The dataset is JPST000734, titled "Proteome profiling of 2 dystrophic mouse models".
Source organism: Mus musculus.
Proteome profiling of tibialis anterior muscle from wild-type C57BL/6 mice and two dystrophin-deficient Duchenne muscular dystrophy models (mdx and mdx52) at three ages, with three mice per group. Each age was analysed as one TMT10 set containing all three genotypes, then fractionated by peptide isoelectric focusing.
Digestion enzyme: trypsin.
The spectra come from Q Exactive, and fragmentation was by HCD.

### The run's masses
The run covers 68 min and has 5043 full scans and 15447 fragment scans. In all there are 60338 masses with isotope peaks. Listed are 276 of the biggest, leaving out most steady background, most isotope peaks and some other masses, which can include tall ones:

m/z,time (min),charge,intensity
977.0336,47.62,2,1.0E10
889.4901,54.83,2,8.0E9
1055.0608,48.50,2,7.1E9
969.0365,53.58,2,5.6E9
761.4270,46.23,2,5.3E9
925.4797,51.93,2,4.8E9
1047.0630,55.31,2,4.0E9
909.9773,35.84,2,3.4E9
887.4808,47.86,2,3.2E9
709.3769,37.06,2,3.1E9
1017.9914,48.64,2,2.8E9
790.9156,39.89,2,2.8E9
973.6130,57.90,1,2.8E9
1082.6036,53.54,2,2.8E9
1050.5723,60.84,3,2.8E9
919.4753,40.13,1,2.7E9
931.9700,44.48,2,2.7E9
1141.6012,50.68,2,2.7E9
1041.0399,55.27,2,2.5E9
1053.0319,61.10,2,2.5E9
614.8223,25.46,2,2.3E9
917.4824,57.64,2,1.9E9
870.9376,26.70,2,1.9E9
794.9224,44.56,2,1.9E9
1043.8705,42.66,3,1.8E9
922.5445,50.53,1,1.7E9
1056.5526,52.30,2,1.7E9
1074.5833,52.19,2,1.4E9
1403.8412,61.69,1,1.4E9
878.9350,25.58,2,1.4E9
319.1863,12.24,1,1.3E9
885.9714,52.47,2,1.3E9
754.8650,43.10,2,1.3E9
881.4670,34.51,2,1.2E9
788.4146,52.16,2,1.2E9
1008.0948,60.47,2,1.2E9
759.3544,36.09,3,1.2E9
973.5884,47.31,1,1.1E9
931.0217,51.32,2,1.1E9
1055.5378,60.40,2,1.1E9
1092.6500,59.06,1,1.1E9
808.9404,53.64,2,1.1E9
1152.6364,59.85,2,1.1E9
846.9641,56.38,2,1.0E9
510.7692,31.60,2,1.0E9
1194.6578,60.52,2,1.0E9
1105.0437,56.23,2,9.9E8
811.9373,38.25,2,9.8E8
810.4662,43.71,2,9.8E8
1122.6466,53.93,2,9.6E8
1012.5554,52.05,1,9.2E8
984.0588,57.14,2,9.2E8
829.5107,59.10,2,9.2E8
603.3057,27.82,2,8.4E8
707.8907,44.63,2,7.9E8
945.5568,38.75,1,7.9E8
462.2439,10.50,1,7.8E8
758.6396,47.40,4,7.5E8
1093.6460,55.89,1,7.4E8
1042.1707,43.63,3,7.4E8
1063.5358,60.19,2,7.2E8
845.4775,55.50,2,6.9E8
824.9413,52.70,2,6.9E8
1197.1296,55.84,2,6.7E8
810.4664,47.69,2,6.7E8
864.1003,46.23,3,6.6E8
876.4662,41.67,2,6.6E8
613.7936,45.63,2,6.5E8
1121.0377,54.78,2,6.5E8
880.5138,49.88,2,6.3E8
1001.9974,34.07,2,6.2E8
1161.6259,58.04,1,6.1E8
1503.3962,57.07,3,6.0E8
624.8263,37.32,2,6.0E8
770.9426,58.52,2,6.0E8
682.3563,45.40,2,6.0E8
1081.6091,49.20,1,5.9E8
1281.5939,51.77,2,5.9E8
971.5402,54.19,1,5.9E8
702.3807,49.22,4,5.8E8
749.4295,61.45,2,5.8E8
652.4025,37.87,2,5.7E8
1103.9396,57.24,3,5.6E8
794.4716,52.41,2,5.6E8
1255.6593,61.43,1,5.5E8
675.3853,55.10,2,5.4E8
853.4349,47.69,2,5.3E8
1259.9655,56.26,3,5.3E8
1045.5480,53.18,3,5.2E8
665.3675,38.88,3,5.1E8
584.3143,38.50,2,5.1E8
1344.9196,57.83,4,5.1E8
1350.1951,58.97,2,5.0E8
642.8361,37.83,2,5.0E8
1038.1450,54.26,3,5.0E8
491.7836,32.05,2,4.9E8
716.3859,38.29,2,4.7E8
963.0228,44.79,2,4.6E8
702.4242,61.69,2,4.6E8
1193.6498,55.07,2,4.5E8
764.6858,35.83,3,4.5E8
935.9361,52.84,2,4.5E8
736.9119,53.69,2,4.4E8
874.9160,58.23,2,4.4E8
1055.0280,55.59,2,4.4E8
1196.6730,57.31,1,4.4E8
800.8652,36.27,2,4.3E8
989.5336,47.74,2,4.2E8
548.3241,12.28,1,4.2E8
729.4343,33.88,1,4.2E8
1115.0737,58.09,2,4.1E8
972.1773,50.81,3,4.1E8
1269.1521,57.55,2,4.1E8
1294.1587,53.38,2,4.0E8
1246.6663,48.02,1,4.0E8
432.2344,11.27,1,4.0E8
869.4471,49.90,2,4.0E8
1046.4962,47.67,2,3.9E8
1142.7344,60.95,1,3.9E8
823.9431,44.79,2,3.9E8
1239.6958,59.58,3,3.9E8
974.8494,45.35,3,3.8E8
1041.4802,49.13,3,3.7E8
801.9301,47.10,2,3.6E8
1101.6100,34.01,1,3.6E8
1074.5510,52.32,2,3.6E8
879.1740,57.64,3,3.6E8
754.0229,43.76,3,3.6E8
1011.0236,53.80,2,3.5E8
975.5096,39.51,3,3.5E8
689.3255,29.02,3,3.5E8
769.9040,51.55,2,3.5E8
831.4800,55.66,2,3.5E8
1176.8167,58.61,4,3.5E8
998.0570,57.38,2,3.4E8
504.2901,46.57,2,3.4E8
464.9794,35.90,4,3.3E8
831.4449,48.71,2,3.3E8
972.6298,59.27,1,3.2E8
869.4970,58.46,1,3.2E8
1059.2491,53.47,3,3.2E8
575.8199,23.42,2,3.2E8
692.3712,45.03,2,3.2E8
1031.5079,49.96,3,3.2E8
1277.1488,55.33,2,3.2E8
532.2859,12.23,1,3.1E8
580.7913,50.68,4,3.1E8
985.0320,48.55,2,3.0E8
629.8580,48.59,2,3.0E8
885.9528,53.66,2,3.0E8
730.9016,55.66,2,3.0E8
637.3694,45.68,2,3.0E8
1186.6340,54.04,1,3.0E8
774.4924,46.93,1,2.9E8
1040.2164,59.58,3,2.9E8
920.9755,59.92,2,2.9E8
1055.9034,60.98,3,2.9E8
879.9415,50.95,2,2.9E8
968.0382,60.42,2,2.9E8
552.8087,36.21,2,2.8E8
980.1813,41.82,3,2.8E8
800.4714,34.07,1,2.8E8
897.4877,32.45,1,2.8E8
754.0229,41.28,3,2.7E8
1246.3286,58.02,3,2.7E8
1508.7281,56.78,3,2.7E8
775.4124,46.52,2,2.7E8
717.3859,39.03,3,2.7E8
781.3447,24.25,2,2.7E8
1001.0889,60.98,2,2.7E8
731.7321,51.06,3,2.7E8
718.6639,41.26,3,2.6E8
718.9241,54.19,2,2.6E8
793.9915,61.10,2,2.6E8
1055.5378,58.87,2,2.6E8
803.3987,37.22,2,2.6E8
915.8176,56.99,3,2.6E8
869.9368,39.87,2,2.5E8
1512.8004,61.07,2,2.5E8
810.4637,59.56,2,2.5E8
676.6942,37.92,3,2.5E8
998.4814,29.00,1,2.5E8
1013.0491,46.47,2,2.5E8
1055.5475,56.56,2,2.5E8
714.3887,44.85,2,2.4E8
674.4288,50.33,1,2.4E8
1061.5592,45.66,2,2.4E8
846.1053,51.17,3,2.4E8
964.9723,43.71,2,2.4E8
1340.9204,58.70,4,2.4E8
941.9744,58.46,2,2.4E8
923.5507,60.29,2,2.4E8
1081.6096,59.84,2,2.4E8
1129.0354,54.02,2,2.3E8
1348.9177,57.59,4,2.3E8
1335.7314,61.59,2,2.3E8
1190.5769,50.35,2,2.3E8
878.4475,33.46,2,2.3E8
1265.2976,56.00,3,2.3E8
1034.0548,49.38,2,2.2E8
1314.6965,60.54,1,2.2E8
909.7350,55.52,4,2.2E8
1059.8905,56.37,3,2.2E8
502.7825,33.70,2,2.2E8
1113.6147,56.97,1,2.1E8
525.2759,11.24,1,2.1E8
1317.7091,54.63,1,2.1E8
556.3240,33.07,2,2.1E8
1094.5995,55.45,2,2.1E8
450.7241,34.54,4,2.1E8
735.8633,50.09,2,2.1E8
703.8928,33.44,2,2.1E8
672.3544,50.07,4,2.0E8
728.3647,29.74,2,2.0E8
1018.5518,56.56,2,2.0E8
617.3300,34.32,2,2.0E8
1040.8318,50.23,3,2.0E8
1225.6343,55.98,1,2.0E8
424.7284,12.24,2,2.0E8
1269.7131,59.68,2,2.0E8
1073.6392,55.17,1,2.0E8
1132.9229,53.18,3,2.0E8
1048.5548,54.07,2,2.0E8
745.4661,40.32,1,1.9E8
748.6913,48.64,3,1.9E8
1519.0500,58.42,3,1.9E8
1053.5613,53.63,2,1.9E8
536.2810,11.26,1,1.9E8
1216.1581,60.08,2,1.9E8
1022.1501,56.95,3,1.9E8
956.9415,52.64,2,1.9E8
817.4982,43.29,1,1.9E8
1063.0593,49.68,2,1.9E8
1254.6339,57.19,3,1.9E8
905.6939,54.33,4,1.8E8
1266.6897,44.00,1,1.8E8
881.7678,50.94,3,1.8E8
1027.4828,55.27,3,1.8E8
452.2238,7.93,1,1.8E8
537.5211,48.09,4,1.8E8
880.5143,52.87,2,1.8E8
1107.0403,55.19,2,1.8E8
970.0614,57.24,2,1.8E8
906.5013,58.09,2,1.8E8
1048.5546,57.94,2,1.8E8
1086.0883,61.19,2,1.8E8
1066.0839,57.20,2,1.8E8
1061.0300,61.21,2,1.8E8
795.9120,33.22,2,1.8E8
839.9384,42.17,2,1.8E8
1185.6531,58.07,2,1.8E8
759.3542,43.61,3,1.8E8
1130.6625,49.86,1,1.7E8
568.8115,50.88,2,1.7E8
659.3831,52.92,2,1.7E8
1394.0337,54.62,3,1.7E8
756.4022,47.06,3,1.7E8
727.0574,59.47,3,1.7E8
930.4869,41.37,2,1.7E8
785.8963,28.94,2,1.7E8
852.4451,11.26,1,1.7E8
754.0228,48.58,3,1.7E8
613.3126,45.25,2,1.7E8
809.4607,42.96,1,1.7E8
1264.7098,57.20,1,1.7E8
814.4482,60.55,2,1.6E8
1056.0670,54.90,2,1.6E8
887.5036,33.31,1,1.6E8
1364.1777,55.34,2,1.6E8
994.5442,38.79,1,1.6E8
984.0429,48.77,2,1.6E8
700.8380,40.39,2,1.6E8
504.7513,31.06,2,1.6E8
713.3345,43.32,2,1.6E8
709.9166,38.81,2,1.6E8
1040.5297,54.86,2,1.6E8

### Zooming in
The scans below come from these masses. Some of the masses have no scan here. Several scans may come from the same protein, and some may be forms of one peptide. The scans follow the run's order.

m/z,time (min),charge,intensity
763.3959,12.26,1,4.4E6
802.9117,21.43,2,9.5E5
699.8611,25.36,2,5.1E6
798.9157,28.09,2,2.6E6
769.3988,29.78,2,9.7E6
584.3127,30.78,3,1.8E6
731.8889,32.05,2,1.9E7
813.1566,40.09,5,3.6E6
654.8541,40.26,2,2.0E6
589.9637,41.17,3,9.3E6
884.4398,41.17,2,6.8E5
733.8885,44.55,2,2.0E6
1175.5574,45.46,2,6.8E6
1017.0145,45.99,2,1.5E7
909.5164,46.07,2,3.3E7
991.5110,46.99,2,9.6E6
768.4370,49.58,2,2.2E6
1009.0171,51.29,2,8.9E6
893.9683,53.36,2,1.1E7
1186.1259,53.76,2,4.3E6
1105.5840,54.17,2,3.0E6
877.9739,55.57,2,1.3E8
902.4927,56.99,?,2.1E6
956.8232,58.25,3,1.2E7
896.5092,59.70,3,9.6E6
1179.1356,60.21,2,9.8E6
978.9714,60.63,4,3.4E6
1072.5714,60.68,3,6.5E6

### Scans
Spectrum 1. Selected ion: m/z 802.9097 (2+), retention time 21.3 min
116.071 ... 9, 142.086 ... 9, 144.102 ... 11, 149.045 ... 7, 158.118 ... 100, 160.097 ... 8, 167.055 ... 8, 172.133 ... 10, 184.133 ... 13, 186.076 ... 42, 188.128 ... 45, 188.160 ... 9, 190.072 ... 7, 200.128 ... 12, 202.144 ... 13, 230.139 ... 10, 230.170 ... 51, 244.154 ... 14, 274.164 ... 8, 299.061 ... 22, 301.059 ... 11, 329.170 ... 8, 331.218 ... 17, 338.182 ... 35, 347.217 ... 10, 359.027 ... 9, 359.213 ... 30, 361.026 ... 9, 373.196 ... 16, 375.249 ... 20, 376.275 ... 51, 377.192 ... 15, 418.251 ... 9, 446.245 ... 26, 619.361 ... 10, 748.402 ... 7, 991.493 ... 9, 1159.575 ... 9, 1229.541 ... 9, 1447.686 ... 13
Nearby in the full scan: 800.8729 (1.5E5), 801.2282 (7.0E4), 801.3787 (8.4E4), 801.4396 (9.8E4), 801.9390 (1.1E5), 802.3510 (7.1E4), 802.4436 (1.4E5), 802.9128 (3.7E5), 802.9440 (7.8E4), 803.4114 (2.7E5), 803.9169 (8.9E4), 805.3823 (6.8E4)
Plausible peptides:
- [TMT6plex]-ESPAGGEEQDK[TMT6plex] - 99%
From: Myosin-binding protein C, slow-type (Mybpc1, D3YU50)
Ions assigned: tag ion (230.170); a1 (331.218); b1 (359.213); y1 (376.275); a2 (418.251); b2 (446.245); y3 (619.361); y4 (748.402); y7 (991.493); y9 (1159.575); b10 (1229.541)

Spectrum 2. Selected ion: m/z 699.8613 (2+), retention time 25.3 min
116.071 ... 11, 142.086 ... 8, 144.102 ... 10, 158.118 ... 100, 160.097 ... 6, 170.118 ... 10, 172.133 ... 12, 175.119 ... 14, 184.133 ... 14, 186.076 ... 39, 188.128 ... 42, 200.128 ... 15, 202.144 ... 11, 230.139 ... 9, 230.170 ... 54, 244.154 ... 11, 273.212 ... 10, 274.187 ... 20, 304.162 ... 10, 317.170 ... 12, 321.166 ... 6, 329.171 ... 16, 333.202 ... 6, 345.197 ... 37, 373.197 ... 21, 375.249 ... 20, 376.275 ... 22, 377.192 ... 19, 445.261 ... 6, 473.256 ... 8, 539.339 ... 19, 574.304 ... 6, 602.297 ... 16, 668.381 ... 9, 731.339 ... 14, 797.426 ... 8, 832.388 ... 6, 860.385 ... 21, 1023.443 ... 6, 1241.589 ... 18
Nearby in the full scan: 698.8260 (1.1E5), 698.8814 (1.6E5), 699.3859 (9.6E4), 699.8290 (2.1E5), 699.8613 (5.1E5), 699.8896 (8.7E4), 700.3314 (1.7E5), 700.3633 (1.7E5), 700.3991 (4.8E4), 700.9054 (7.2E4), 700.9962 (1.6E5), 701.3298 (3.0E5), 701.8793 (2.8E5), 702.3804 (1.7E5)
Plausible peptides:
- [TMT6plex]-DQEEEYK[TMT6plex] - 99%
Ions assigned: tag ion (230.170); b1 (345.197); y1 (376.275); a2 (445.261); b2 (473.256); y2 (539.339); a3 (574.304); b3 (602.297); y3 (668.381); b4 (731.339); y4 (797.426); a5 (832.388); b5 (860.385); b6 (1023.443)

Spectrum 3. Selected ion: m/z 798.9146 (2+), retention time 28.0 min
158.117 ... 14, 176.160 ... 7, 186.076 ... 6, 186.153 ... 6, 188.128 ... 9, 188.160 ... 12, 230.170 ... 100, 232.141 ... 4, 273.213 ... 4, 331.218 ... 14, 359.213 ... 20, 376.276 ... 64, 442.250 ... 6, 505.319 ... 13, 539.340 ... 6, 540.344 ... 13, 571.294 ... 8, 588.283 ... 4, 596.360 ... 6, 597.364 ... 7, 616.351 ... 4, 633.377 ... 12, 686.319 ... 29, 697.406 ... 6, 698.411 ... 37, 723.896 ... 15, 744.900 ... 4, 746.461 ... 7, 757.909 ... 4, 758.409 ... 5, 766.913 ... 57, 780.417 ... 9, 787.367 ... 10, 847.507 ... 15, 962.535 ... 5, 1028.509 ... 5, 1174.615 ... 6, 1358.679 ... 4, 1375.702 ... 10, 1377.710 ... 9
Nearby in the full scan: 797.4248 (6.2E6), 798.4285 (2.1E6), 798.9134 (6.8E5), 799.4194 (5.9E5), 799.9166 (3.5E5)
Plausible peptides:
- [TMT6plex]-EM[Oxidation]EDTIQEK[TMT6plex] - 99%
From: Dystonin (Dst, Q91ZU6)
Ions assigned: tag ion (230.170); a1 (331.218); b1 (359.213); y1 (376.276); b2-64 (442.250); y2 (505.319); b3-64 (571.294); y3-17 (616.351); y3 (633.377); b4-64 (686.319); y4 (746.461); precursor-64^2+ (766.913); b5-64 (787.367); y5 (847.507); y6 (962.535); b7-64 (1028.509); y8-64 (1174.615)

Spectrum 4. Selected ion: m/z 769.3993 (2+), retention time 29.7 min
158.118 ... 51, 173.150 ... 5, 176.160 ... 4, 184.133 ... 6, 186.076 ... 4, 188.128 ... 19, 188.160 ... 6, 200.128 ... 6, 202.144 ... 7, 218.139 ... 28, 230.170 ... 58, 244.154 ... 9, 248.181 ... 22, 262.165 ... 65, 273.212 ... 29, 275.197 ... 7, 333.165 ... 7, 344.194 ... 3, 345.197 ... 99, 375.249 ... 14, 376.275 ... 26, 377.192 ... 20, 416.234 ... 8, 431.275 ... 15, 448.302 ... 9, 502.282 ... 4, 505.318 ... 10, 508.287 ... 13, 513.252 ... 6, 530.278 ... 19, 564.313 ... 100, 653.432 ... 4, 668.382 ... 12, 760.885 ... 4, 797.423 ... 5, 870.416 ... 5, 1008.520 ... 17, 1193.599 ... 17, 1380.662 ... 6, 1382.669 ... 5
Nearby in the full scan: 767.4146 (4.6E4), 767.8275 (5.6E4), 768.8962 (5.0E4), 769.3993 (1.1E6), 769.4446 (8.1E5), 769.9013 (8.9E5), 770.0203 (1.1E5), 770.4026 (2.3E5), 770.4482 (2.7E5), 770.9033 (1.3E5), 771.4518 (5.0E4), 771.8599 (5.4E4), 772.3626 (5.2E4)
Plausible peptides:
- [TMT6plex]-N[Deamidated]ANPNEYEK[TMT6plex] - 99%
From: Myosin-binding protein C, slow-type (Mybpc1, D3YU50)
Ions assigned: tag ion (230.170); b1 (345.197); y1 (376.275); b2 (416.234); a3 (502.282); y2 (505.318); b3-17 (513.252); b3 (530.278); y3 (668.382); precursor-17^2+ (760.885); y4 (797.423); b6 (870.416); y6 (1008.520); y8 (1193.599)

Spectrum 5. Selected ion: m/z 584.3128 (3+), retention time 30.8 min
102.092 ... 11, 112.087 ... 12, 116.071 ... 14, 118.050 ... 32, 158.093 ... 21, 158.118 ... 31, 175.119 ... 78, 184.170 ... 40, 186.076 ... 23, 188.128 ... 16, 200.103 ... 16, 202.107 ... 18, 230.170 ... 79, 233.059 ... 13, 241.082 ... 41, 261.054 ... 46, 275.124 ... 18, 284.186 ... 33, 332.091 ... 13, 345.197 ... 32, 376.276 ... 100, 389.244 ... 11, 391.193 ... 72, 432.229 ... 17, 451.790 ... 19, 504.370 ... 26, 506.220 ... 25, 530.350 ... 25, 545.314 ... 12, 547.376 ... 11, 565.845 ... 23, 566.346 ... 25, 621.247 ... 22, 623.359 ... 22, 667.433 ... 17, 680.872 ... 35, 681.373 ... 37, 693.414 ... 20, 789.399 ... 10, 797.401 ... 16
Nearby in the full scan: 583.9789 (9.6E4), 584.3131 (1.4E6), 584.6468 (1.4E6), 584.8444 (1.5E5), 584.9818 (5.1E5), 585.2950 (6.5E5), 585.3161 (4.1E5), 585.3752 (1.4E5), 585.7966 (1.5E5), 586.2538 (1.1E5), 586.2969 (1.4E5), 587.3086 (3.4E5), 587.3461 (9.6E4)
Plausible peptides:
- [TMT6plex]-DSIK[TMT6plex]LDDDSER - 99%
From: Cullin-associated NEDD8-dissociated protein 1 (Cand1, Q6ZQ38)
Ions assigned: R-17 immonium (112.087); y1-17 (158.093); y1 (175.119); tag ion (230.170); b1 (345.197); y3 (391.193); b2 (432.229); b4^2+ (451.790); y4 (506.220); b3 (545.314); b6^2+ (565.845); b6^2+ iso1 (566.346); y5 (621.247); b7^2+ (623.359); b8^2+ (680.872); b8^2+ iso1 (681.373)

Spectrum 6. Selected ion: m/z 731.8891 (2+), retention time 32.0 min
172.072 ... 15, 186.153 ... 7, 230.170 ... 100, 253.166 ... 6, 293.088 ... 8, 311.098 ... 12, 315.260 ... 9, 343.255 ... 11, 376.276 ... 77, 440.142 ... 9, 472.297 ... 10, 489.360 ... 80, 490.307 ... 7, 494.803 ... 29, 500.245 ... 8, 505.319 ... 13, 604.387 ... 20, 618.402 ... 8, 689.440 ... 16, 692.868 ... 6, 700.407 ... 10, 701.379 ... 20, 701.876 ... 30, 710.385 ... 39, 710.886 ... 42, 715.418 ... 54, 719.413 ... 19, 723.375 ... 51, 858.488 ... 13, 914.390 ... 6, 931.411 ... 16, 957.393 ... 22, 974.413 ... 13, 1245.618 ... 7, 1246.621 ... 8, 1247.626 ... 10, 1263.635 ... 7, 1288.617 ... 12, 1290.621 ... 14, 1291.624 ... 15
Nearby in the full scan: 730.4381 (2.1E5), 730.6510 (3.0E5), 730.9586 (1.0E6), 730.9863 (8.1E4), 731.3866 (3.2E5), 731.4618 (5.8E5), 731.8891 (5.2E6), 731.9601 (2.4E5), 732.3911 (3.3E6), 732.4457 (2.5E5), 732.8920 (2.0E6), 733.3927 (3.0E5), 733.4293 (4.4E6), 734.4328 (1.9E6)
Plausible peptides: no confident match

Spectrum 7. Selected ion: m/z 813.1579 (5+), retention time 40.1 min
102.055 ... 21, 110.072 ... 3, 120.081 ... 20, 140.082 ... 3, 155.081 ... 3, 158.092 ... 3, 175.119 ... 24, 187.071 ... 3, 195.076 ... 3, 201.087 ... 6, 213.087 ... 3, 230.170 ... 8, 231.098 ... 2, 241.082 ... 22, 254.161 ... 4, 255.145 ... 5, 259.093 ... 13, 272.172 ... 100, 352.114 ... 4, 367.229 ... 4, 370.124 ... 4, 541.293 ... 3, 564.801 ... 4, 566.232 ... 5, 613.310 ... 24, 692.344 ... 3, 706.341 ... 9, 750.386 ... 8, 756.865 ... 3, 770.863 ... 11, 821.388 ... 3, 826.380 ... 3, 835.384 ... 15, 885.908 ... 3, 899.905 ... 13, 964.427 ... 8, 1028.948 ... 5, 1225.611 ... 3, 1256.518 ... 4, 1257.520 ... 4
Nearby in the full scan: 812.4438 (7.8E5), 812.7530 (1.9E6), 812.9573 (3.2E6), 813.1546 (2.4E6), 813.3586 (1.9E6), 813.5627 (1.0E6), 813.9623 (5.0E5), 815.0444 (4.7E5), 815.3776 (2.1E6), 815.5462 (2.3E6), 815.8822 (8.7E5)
Plausible peptides:
- [TMT6plex]-HSSVQGREN[Deamidated]GEEEEEEEAEFGEEDLFHQQGDPR via the M+2 peak - 90%
From: Lamin-B2 (Lmnb2, P21619)
Ions assigned: E immonium (102.055); H immonium (110.072); F immonium (120.081); y1-17 (158.092); y1 (175.119); internal GE (187.071); internal EA (201.087); internal DP (213.087); tag ion (230.170); internal EE-28 (231.098); internal EE-18 (241.082); y2-18 (254.161); y2-17 (255.145); internal EE (259.093); y2 (272.172); b1 (367.229); b3 (541.293); b9^2+ (613.310); b11^2+ (706.341); b12^2+ (770.863); b13-18^2+ (826.380); b13^2+ (835.384); b14^2+ (899.905); b15^2+ (964.427); b16^2+ (1028.948); b9 (1225.611)

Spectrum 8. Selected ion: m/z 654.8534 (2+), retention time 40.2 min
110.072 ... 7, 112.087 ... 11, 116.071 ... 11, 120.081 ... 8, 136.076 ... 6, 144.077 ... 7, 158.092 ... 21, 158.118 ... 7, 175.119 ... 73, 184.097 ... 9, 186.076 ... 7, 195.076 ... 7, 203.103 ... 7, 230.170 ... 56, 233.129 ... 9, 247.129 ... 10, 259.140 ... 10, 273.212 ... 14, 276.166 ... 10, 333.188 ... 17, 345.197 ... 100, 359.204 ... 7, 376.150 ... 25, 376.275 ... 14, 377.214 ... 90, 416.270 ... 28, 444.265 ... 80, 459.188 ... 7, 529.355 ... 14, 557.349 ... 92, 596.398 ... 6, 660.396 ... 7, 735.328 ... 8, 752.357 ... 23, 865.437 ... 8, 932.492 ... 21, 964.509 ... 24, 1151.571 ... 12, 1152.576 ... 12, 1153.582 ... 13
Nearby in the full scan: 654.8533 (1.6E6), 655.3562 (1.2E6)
Plausible peptides:
- [TMT6plex]-DVLPYDTTR - 99%
From: Tyrosine-protein phosphatase non-receptor type 3 (Ptpn3, A2ALK8)
Ions assigned: R-17 immonium (112.087); Y immonium (136.076); y1-17 (158.092); y1 (175.119); internal TT (203.103); tag ion (230.170); y2-17 (259.140); y2 (276.166); b1 (345.197); y3-18 (359.204); internal PYD (376.150); y3 (377.214); a2 (416.270); b2 (444.265); a3 (529.355); b3 (557.349); y6-17 (735.328); y6 (752.357); y7 (865.437); b6 (932.492); y8 (964.509)

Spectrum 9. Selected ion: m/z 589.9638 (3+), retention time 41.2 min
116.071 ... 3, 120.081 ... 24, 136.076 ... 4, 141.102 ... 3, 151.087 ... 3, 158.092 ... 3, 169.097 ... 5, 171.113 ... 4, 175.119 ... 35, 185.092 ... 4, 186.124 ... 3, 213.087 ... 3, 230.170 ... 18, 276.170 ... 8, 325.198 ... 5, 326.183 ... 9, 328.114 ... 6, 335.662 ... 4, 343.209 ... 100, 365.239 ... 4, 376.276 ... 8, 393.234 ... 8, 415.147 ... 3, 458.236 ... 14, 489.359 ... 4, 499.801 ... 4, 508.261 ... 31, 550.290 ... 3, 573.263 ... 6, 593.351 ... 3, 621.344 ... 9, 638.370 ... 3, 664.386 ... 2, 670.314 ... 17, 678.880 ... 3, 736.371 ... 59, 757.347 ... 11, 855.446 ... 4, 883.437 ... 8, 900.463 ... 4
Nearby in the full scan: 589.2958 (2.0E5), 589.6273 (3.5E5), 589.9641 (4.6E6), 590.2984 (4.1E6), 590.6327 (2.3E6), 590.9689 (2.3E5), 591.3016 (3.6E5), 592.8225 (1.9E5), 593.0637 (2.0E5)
Plausible peptides:
- YDLDFK[TMT6plex]SPDDPAR - 99%
From: Beta-enolase (Eno3, P21550)
Ions assigned: F immonium (120.081); Y immonium (136.076); internal PA-28 (141.102); y1-17 (158.092); internal PA (169.097); y1 (175.119); internal SP (185.092); internal PD (213.087); tag ion (230.170); y3-18 (325.198); y3-17 (326.183); internal PDD (328.114); y6^2+ (335.662); y3 (343.209); internal SPDD (415.147); y4 (458.236); y5 (573.263); y6 (670.314); y7 (757.347)

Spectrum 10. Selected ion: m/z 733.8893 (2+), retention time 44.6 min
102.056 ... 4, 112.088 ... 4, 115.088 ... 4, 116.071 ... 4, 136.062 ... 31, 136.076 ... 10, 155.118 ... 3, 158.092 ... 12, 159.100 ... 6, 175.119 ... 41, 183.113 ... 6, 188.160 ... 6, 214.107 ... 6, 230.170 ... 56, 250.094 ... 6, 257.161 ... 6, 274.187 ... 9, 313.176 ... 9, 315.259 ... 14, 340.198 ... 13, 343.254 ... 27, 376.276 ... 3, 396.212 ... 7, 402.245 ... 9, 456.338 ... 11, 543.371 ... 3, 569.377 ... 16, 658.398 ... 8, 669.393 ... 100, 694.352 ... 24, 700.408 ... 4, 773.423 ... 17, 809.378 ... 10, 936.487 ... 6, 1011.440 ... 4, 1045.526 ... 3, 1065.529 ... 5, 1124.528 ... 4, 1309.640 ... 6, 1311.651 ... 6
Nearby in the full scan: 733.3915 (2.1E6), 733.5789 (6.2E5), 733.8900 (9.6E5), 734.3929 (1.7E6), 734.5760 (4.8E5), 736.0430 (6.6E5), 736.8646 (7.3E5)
Plausible peptides:
- [TMT6plex]-LLSDDYEQVR - 99%
From: Integrator complex subunit 4 (Ints4, Q8CIM8)
Ions assigned: E immonium (102.056); R-17 immonium (112.088); Y immonium (136.076); y1-17 (158.092); y1 (175.119); tag ion (230.170); y2-17 (257.161); y2 (274.187); a1 (315.259); b1 (343.254); y3 (402.245); b2 (456.338); b3 (543.371); b4 (658.398); y5 (694.352); b5 (773.423); y6 (809.378); b6 (936.487); y8 (1011.440); b7 (1065.529); y9 (1124.528)

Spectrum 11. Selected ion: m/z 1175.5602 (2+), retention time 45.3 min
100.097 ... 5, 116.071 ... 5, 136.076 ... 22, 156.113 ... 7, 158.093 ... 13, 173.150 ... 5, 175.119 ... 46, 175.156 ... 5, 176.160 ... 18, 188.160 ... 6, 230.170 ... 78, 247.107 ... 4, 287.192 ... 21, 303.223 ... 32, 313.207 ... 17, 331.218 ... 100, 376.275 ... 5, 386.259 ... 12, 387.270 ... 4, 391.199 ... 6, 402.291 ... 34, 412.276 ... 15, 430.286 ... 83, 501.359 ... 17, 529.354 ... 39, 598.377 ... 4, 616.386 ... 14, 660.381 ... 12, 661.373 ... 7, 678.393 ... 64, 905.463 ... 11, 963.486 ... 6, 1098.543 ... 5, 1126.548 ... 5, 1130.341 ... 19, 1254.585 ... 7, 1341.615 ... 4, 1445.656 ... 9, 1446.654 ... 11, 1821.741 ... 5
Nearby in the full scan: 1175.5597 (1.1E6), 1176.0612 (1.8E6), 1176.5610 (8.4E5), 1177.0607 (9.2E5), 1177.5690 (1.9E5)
Plausible peptides:
- [TMT6plex]-TVVSC[Carbamidomethyl]EGYESSEDQYVLR - 99%
From: Store-operated calcium entry-associated regulatory factor (Saraf, Q8R3Q0)
Ions assigned: Y immonium (136.076); y1-17 (158.093); y1 (175.119); tag ion (230.170); a1 (303.223); b1 (331.218); y3 (387.270); internal QYV (391.199); a2 (402.291); b2-18 (412.276); b2 (430.286); a3 (501.359); b3 (529.354); b4-18 (598.377); b4 (616.386); y5-17 (661.373); y5 (678.393); b6 (905.463); b9 (1254.585); b10 (1341.615); y12 (1445.656); y12 iso1 (1446.654)

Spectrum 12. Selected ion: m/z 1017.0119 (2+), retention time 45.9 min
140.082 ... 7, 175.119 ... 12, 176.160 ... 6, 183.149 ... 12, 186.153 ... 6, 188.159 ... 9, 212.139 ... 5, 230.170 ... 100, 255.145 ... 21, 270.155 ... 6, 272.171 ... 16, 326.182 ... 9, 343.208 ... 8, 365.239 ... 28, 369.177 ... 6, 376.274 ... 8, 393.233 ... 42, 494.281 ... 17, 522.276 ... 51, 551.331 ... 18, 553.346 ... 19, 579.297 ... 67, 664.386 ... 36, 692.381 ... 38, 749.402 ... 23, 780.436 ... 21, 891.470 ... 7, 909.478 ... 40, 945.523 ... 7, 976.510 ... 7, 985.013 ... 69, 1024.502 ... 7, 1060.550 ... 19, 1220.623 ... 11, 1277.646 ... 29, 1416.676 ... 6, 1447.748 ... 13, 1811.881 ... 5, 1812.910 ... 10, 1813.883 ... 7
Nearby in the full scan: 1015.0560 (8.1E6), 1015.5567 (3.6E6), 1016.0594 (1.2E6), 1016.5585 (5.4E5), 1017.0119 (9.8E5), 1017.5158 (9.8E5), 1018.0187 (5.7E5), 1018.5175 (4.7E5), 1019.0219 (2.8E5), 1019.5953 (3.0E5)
Plausible peptides:
- [TMT6plex]-YEGIGPVDESGM[Oxidation]PIAPR - 99%
From: Vinexin (Sorbs3, Q9R1Z8)
Ions assigned: y1 (175.119); tag ion (230.170); y2-17 (255.145); y2 (272.171); y3-17 (326.182); y3 (343.208); a1 (365.239); internal GPVD (369.177); b1 (393.233); a2 (494.281); b2 (522.276); y5 (553.346); b3 (579.297); a4 (664.386); b4 (692.381); b5 (749.402); y8-64 (780.436); y9-64 (909.478); b7 (945.523); precursor-64^2+ (985.013); y10-64 (1024.502); b8 (1060.550); y12-64 (1220.623); y13-64 (1277.646); b12-64 (1416.676); y15-64 (1447.748)

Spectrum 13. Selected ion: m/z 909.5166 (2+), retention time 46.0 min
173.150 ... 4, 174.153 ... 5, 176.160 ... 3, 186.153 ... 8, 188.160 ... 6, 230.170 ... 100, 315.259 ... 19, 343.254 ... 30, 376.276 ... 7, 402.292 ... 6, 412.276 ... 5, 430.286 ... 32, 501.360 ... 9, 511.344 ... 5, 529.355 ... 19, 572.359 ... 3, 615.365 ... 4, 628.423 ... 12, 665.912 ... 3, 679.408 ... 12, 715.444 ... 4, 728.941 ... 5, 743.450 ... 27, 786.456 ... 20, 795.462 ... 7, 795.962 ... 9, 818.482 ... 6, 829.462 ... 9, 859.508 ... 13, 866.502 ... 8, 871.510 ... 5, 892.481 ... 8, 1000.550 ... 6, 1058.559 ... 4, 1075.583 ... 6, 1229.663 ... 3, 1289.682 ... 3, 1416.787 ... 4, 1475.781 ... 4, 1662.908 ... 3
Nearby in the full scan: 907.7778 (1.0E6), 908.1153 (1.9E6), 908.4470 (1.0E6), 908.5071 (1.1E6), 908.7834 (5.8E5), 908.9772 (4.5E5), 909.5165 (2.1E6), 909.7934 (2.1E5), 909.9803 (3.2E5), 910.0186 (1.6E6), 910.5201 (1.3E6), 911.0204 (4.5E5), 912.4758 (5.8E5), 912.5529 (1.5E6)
Plausible peptides:
- [TMT6plex]-LSVVDQEK[Succinyl]VDK[TMT6plex] - 90%
From: Beta-enolase (Eno3, P21550)
Ions assigned: tag ion (230.170); a1 (315.259); b1 (343.254); y1 (376.276); a2 (402.292); b2-18 (412.276); b2 (430.286); a3 (501.360); b3-18 (511.344); b3 (529.355); y3-18 (572.359); b4 (628.423); b5 (743.450); y4 (818.482); b6 (871.510); b7 (1000.550); y6-17 (1058.559); y6 (1075.583); y8 (1289.682); y10 (1475.781)

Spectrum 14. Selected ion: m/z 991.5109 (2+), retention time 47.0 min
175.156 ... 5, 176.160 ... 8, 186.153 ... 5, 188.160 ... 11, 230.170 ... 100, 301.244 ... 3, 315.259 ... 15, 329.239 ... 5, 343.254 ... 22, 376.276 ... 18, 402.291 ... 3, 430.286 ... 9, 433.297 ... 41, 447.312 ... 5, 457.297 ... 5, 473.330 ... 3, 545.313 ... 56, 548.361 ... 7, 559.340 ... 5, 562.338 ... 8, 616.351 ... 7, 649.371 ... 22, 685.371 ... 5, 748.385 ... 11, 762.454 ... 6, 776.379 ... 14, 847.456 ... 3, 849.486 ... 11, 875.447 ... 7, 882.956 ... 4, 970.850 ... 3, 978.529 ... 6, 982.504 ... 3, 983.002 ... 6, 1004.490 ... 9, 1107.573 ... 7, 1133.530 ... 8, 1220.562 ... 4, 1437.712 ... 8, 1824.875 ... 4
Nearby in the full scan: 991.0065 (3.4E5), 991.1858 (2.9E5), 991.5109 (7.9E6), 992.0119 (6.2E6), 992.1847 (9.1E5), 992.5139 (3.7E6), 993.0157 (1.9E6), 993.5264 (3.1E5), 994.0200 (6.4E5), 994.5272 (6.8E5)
Plausible peptides:
- [TMT6plex]-LSDAC[Carbamidomethyl]VEESISEGK[TMT6plex] - 99%
From: Dystonin (Dst, Q91ZU6)
Ions assigned: tag ion (230.170); a1 (315.259); b1 (343.254); y1 (376.276); a2 (402.291); b2 (430.286); y2 (433.297); b3 (545.313); y3 (562.338); b4 (616.351); y4 (649.371); a5 (748.385); y5 (762.454); b5 (776.379); a6 (847.456); y6 (849.486); b6 (875.447); y7 (978.529); precursor-18^2+ (982.504); precursor-17^2+ (983.002); b7 (1004.490); y8 (1107.573); b8 (1133.530); b9 (1220.562); y11 (1437.712)

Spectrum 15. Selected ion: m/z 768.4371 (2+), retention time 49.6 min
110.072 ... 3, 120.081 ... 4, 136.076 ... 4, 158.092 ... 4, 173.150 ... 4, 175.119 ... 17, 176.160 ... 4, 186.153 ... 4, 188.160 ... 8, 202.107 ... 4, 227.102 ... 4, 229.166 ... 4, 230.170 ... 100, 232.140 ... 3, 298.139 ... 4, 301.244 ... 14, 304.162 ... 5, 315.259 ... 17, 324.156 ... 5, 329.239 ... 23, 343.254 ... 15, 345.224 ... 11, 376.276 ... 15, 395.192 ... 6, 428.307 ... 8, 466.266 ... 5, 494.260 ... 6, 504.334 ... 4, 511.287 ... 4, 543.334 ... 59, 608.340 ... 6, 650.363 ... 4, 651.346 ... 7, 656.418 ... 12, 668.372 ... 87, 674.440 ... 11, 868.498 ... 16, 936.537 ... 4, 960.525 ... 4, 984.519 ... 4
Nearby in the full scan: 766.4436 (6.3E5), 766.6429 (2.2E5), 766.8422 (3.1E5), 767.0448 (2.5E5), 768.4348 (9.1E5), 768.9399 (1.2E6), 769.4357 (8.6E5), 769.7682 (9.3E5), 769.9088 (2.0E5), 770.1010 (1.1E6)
Plausible peptides: no confident match

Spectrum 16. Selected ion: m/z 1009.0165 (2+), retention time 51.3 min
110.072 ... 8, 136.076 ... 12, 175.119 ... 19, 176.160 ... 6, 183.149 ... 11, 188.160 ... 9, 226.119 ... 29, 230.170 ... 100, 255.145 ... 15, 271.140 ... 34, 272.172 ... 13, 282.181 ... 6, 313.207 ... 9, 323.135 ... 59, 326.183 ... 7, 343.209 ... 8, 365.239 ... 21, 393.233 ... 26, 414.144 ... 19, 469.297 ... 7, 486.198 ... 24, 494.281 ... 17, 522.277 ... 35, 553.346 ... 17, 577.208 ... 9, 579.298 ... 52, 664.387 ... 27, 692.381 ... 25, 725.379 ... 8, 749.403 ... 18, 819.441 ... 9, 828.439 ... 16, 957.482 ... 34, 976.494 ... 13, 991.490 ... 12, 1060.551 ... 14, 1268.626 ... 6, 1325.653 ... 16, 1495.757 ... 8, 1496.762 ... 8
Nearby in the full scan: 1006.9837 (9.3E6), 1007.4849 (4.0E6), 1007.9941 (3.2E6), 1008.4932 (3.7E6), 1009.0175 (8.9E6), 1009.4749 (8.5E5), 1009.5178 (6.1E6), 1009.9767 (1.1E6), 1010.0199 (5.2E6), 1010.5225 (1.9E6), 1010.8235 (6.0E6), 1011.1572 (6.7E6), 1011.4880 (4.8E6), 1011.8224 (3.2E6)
Against scan 12, this peptide measures about 15.99 Da lighter. The peaks in common include scan 12's b3, b4, b5, b8, y1, y2, y3 and y5.
Plausible peptides:
- [TMT6plex]-YEGIGPVDESGMPIAPR - 99%
From: Vinexin (Sorbs3, Q9R1Z8)
Ions assigned: Y immonium (136.076); y1 (175.119); tag ion (230.170); y2-17 (255.145); y2 (272.172); internal PIA (282.181); y3-17 (326.183); y3 (343.209); a1 (365.239); b1 (393.233); a2 (494.281); b2 (522.277); y5 (553.346); b3 (579.298); a4 (664.387); b4 (692.381); b5 (749.403); y8 (828.439); y9 (957.482); b8 (1060.551); y12 (1268.626); y13 (1325.653); y15 (1495.757); y15 iso1 (1496.762)

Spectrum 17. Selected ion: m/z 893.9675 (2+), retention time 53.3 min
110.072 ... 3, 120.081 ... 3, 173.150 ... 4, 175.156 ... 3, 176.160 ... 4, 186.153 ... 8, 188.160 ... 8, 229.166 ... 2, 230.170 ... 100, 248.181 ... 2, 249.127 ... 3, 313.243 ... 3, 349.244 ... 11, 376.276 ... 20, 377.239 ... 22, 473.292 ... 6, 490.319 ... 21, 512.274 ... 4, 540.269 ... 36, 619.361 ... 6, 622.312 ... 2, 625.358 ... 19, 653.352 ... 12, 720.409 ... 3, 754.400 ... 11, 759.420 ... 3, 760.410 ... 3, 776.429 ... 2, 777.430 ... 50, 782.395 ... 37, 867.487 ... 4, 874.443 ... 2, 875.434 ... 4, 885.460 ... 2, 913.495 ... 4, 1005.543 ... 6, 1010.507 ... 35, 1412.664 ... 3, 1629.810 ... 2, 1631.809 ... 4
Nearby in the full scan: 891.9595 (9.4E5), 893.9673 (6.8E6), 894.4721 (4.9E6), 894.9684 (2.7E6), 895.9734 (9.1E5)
Plausible peptides:
- [TMT6plex]-FM[Dioxidation]IELDGTENK[TMT6plex] - 90%
From: Beta-enolase (Eno3, P21550)
Ions assigned: F immonium (120.081); tag ion (230.170); a1 (349.244); y1 (376.276); b1 (377.239); y2-17 (473.292); y2 (490.319); a2 (512.274); b2 (540.269); y3 (619.361); a3 (625.358); b3 (653.352); y4 (720.409); a4 (754.400); y5-18 (759.420); y5-17 (760.410); y5 (777.430); b4 (782.395); y6-18 (874.443); y6-17 (875.434); precursor-17^2+ (885.460); y7 (1005.543); b6 (1010.507)

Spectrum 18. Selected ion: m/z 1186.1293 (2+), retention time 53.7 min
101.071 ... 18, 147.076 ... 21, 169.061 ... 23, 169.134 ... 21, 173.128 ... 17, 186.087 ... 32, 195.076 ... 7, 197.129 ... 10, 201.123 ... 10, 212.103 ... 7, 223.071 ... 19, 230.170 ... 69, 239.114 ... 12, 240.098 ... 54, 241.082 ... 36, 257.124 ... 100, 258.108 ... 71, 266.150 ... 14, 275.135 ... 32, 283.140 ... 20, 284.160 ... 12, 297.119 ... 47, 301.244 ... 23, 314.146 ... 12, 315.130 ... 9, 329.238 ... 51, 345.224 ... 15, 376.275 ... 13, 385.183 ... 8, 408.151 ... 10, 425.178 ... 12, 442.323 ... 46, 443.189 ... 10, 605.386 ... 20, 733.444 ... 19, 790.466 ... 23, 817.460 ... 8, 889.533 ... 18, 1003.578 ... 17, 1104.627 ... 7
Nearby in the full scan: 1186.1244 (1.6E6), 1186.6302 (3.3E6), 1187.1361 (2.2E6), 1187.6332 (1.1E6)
Plausible peptides:
- [TMT6plex]-VIYQGVNTPGQPVSLEGQQQ - 99%
From: Myosin-binding protein C, slow-type (Mybpc1, D3YU50)
Ions assigned: Q immonium (101.071); y1 (147.076); tag ion (230.170); y2-18 (257.124); y2-17 (258.108); internal PVS-18 (266.150); y2 (275.135); internal PGQ (283.140); internal PVS (284.160); internal EGQ-18 (297.119); a1 (301.244); internal GQQ (314.146); internal EGQ (315.130); b1 (329.238); y3-18 (385.183); b2 (442.323); y4-17 (443.189); b3 (605.386); b4 (733.444); b5 (790.466); b6 (889.533); b7 (1003.578); b8 (1104.627)

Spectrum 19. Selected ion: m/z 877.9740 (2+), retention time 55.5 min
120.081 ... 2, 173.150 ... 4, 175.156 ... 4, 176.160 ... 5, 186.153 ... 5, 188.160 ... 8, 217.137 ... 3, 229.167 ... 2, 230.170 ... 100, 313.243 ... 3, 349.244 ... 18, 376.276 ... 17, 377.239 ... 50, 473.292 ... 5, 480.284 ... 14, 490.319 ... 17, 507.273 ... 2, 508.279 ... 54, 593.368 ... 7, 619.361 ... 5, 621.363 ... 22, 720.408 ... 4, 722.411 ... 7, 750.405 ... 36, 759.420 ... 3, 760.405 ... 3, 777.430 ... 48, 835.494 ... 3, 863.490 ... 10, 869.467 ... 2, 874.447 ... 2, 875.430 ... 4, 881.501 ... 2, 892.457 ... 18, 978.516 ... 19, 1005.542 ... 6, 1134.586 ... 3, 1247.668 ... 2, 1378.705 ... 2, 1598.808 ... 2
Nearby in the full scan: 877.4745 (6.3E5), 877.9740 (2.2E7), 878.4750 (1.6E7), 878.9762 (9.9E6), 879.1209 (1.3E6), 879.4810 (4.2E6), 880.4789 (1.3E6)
Relative to scan 17, the neutral mass is about 31.99 Da lighter. Recurring here: scan 17's b1, y1, y2, y3, y4, y5 and y7. Shifted by that mass: that scan's b2 to 508.279, b3 to 621.363, b4 to 750.405, b6 to 978.516.
Plausible peptides:
- [TMT6plex]-FMIELDGTENK[TMT6plex] - 99%
From: Beta-enolase (Eno3, P21550)
Ions assigned: F immonium (120.081); tag ion (230.170); a1 (349.244); y1 (376.276); b1 (377.239); y2-17 (473.292); a2 (480.284); y2 (490.319); b2 (508.279); a3 (593.368); y3 (619.361); b3 (621.363); y4 (720.408); a4 (722.411); b4 (750.405); y5-18 (759.420); y5-17 (760.405); y5 (777.430); a5 (835.494); b5 (863.490); precursor-17^2+ (869.467); y6-18 (874.447); y6-17 (875.430); y6 (892.457); b6 (978.516); y7 (1005.542); y8 (1134.586); y9 (1247.668); y10 (1378.705)

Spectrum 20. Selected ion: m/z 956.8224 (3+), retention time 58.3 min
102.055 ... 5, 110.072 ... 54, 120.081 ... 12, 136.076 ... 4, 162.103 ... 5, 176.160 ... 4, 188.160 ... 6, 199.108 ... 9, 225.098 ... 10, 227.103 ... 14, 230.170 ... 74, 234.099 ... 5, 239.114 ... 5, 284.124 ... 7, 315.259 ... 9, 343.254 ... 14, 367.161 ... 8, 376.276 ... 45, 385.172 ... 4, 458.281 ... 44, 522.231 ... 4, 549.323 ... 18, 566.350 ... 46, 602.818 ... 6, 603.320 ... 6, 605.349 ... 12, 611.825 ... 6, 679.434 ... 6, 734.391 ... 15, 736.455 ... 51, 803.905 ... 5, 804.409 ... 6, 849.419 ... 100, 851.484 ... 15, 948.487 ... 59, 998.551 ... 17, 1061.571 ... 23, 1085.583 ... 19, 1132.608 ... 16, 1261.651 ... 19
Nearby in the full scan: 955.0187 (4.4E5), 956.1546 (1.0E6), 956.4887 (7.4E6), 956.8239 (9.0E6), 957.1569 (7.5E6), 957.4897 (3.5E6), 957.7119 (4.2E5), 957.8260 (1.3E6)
Plausible peptides:
- [TMT6plex]-DLDIFDRVGHSTAHDEIIPMSIR via the M+2 peak - 50%
From: Malectin (Mlec, Q6ZQI3), if the peptide is right
Ions assigned: E immonium (102.055); H immonium (110.072); F immonium (120.081); tag ion (230.170); b2 (458.281); y14^2+ (803.905); y14^2+ iso1 (804.409); b6 (948.487); y22^2+ (1261.651)

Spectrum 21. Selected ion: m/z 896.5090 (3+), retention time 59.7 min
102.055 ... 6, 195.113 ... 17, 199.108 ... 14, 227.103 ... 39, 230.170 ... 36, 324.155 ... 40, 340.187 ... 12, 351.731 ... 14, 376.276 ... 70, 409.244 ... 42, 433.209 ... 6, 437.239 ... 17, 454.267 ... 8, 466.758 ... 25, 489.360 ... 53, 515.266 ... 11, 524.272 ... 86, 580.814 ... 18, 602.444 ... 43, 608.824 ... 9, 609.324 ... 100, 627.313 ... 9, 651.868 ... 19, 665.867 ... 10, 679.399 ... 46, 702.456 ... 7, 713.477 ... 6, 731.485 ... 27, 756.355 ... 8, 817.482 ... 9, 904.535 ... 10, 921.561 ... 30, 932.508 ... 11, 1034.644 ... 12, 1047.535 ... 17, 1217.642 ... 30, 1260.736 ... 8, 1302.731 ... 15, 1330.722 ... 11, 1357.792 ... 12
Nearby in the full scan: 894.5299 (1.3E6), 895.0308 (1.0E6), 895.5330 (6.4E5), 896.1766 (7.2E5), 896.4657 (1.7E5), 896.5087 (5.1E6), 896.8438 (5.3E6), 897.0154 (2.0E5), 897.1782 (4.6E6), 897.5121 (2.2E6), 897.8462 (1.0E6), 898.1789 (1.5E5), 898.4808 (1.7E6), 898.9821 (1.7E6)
Plausible peptides:
- [TMT6plex]-K[TMT6plex]DDDDLGIPPEIW[Trp->Kynurenin]ELLK[TMT6plex] - 90%
From: Myosin-binding protein C, fast-type (Mybpc2, Q5XKE0)
Ions assigned: E immonium (102.055); internal PP (195.113); internal PE-28 (199.108); internal PE (227.103); tag ion (230.170); internal PPE (324.155); internal PEI (340.187); b2^2+ (351.731); y1 (376.276); b3^2+ (409.244); internal EIW[Trp->Kynurenin] (433.209); internal IPPE (437.239); b4^2+ (466.758); y2 (489.360); b5-18^2+ (515.266); b5^2+ (524.272); b6^2+ (580.814); y3 (602.444); b7^2+ (609.324); internal PPEIW[Trp->Kynurenin] (627.313); b8^2+ (665.867); y9^2+ (679.399); b2 (702.456); y4-18 (713.477); y4 (731.485); internal PPEIW[Trp->Kynurenin]E (756.355); b3 (817.482); y5-17 (904.535); y5 (921.561); b4 (932.508); y6 (1034.644); b5 (1047.535); b7 (1217.642); y8 (1260.736); a8 (1302.731); b8 (1330.722); y9 (1357.792)

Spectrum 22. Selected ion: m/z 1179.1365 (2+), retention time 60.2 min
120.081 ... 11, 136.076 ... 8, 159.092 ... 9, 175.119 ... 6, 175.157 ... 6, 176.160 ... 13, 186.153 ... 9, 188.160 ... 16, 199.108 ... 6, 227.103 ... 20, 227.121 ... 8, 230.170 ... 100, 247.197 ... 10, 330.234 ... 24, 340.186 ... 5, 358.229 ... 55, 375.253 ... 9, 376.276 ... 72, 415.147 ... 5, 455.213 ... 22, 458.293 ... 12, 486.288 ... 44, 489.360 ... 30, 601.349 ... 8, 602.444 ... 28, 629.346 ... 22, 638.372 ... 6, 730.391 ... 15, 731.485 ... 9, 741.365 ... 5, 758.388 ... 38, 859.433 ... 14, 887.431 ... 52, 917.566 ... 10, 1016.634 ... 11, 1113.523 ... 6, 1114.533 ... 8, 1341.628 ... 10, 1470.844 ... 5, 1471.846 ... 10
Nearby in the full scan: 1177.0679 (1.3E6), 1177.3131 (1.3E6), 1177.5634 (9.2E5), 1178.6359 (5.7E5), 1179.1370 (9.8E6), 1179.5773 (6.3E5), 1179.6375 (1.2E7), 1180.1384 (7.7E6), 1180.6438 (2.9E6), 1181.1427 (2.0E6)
Plausible peptides:
- [TMT6plex]-QQE[Methyl]EEPEIDVWELLK[TMT6plex] - 90%
From: Myosin-binding protein C, slow-type (Mybpc1, D3YU50)
Ions assigned: W immonium (159.092); internal EP-28 (199.108); internal EP (227.103); tag ion (230.170); a1 (330.234); internal PEI (340.186); b1 (358.229); y1 (376.276); internal PEID (455.213); a2 (458.293); b2 (486.288); y2 (489.360); a3 (601.349); y3 (602.444); b3 (629.346); a4 (730.391); y4 (731.485); b4-17 (741.365); b4 (758.388); a5 (859.433); b5 (887.431); y5 (917.566); y6 (1016.634); b7 (1113.523); b7 iso1 (1114.533); b9 (1341.628); y10 (1470.844)

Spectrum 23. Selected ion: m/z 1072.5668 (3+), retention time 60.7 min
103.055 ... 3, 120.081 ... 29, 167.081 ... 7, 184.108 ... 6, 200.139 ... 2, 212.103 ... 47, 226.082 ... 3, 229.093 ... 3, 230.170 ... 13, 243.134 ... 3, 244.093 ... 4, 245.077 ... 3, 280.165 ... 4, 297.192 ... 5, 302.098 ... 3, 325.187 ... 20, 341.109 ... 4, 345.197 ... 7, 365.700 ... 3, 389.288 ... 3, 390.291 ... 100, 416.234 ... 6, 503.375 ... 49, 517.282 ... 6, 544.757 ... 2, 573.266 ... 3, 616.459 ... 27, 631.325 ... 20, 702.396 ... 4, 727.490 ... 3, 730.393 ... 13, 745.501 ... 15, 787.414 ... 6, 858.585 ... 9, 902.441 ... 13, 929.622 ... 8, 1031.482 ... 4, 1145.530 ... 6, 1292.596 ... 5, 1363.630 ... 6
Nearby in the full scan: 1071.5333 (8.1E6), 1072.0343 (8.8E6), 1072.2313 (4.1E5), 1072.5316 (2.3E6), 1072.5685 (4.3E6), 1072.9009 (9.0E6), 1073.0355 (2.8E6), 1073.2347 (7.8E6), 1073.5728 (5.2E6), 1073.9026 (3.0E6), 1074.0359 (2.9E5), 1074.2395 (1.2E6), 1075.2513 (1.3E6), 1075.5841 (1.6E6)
Plausible peptides: unidentified

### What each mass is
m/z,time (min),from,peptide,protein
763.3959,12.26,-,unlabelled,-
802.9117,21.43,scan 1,[TMT6plex]-ESPAGGEEQDK[TMT6plex],Mybpc1
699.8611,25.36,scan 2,[TMT6plex]-DQEEEYK[TMT6plex],-
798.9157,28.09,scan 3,[TMT6plex]-EM[Oxidation]EDTIQEK[TMT6plex],Dst
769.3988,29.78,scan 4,[TMT6plex]-N[Deamidated]ANPNEYEK[TMT6plex],Mybpc1
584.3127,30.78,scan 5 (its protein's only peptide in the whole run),[TMT6plex]-DSIK[TMT6plex]LDDDSER,Cand1 (rests on one peptide)
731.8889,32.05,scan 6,unlabelled,-
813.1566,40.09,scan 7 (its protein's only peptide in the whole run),[TMT6plex]-HSSVQGREN[Deamidated]GEEEEEEEAEFGEEDLFHQQGDPR via the M+2 peak,Lmnb2 (rests on one peptide)
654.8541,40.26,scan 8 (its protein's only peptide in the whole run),[TMT6plex]-DVLPYDTTR,Ptpn3 (rests on one peptide)
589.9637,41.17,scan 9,YDLDFK[TMT6plex]SPDDPAR,Eno3
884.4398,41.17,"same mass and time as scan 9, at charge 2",YDLDFK[TMT6plex]SPDDPAR,Eno3
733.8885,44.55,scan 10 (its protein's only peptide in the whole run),[TMT6plex]-LLSDDYEQVR,Ints4 (rests on one peptide)
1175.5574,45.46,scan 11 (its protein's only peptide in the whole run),[TMT6plex]-TVVSC[Carbamidomethyl]EGYESSEDQYVLR,Saraf (rests on one peptide)
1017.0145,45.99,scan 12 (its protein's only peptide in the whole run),[TMT6plex]-YEGIGPVDESGM[Oxidation]PIAPR,Sorbs3 (rests on one peptide)
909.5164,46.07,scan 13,[TMT6plex]-LSVVDQEK[Succinyl]VDK[TMT6plex],Eno3
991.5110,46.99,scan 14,[TMT6plex]-LSDAC[Carbamidomethyl]VEESISEGK[TMT6plex],Dst
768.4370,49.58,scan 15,unlabelled,-
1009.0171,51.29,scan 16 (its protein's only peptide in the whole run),[TMT6plex]-YEGIGPVDESGMPIAPR,Sorbs3 (rests on one peptide)
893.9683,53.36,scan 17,[TMT6plex]-FM[Dioxidation]IELDGTENK[TMT6plex],Eno3
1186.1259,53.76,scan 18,[TMT6plex]-VIYQGVNTPGQPVSLEGQQQ,Mybpc1
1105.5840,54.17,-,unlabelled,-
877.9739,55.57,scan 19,[TMT6plex]-FMIELDGTENK[TMT6plex],Eno3
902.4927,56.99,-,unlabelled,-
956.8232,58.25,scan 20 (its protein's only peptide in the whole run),[TMT6plex]-DLDIFDRVGHSTAHDEIIPMSIR via the M+2 peak (only a guess),"Mlec, if the peptide is right (rests on one peptide)"
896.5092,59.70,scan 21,[TMT6plex]-K[TMT6plex]DDDDLGIPPEIW[Trp->Kynurenin]ELLK[TMT6plex],Mybpc2
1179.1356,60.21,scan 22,[TMT6plex]-QQE[Methyl]EEPEIDVWELLK[TMT6plex],Mybpc1
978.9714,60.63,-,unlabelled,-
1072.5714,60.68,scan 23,unlabelled,-

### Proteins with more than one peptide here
- Scans 1, 4, 18 and 22: 4 peptides of Myosin-binding protein C, slow-type (Mybpc1, D3YU50). These scans cover residues 26-36, 188-211 and 1107-1126 of its 1127 residues.
- Scans 3 and 14: 2 peptides of Dystonin (Dst, Q91ZU6). These scans cover residues 2975-2988 and 4286-4294 of its 7393 residues.
- Scans 9, 13, 17 and 19: 3 peptides of Beta-enolase (Eno3, P21550). These scans cover residues 82-103 and 257-269 of its 434 residues.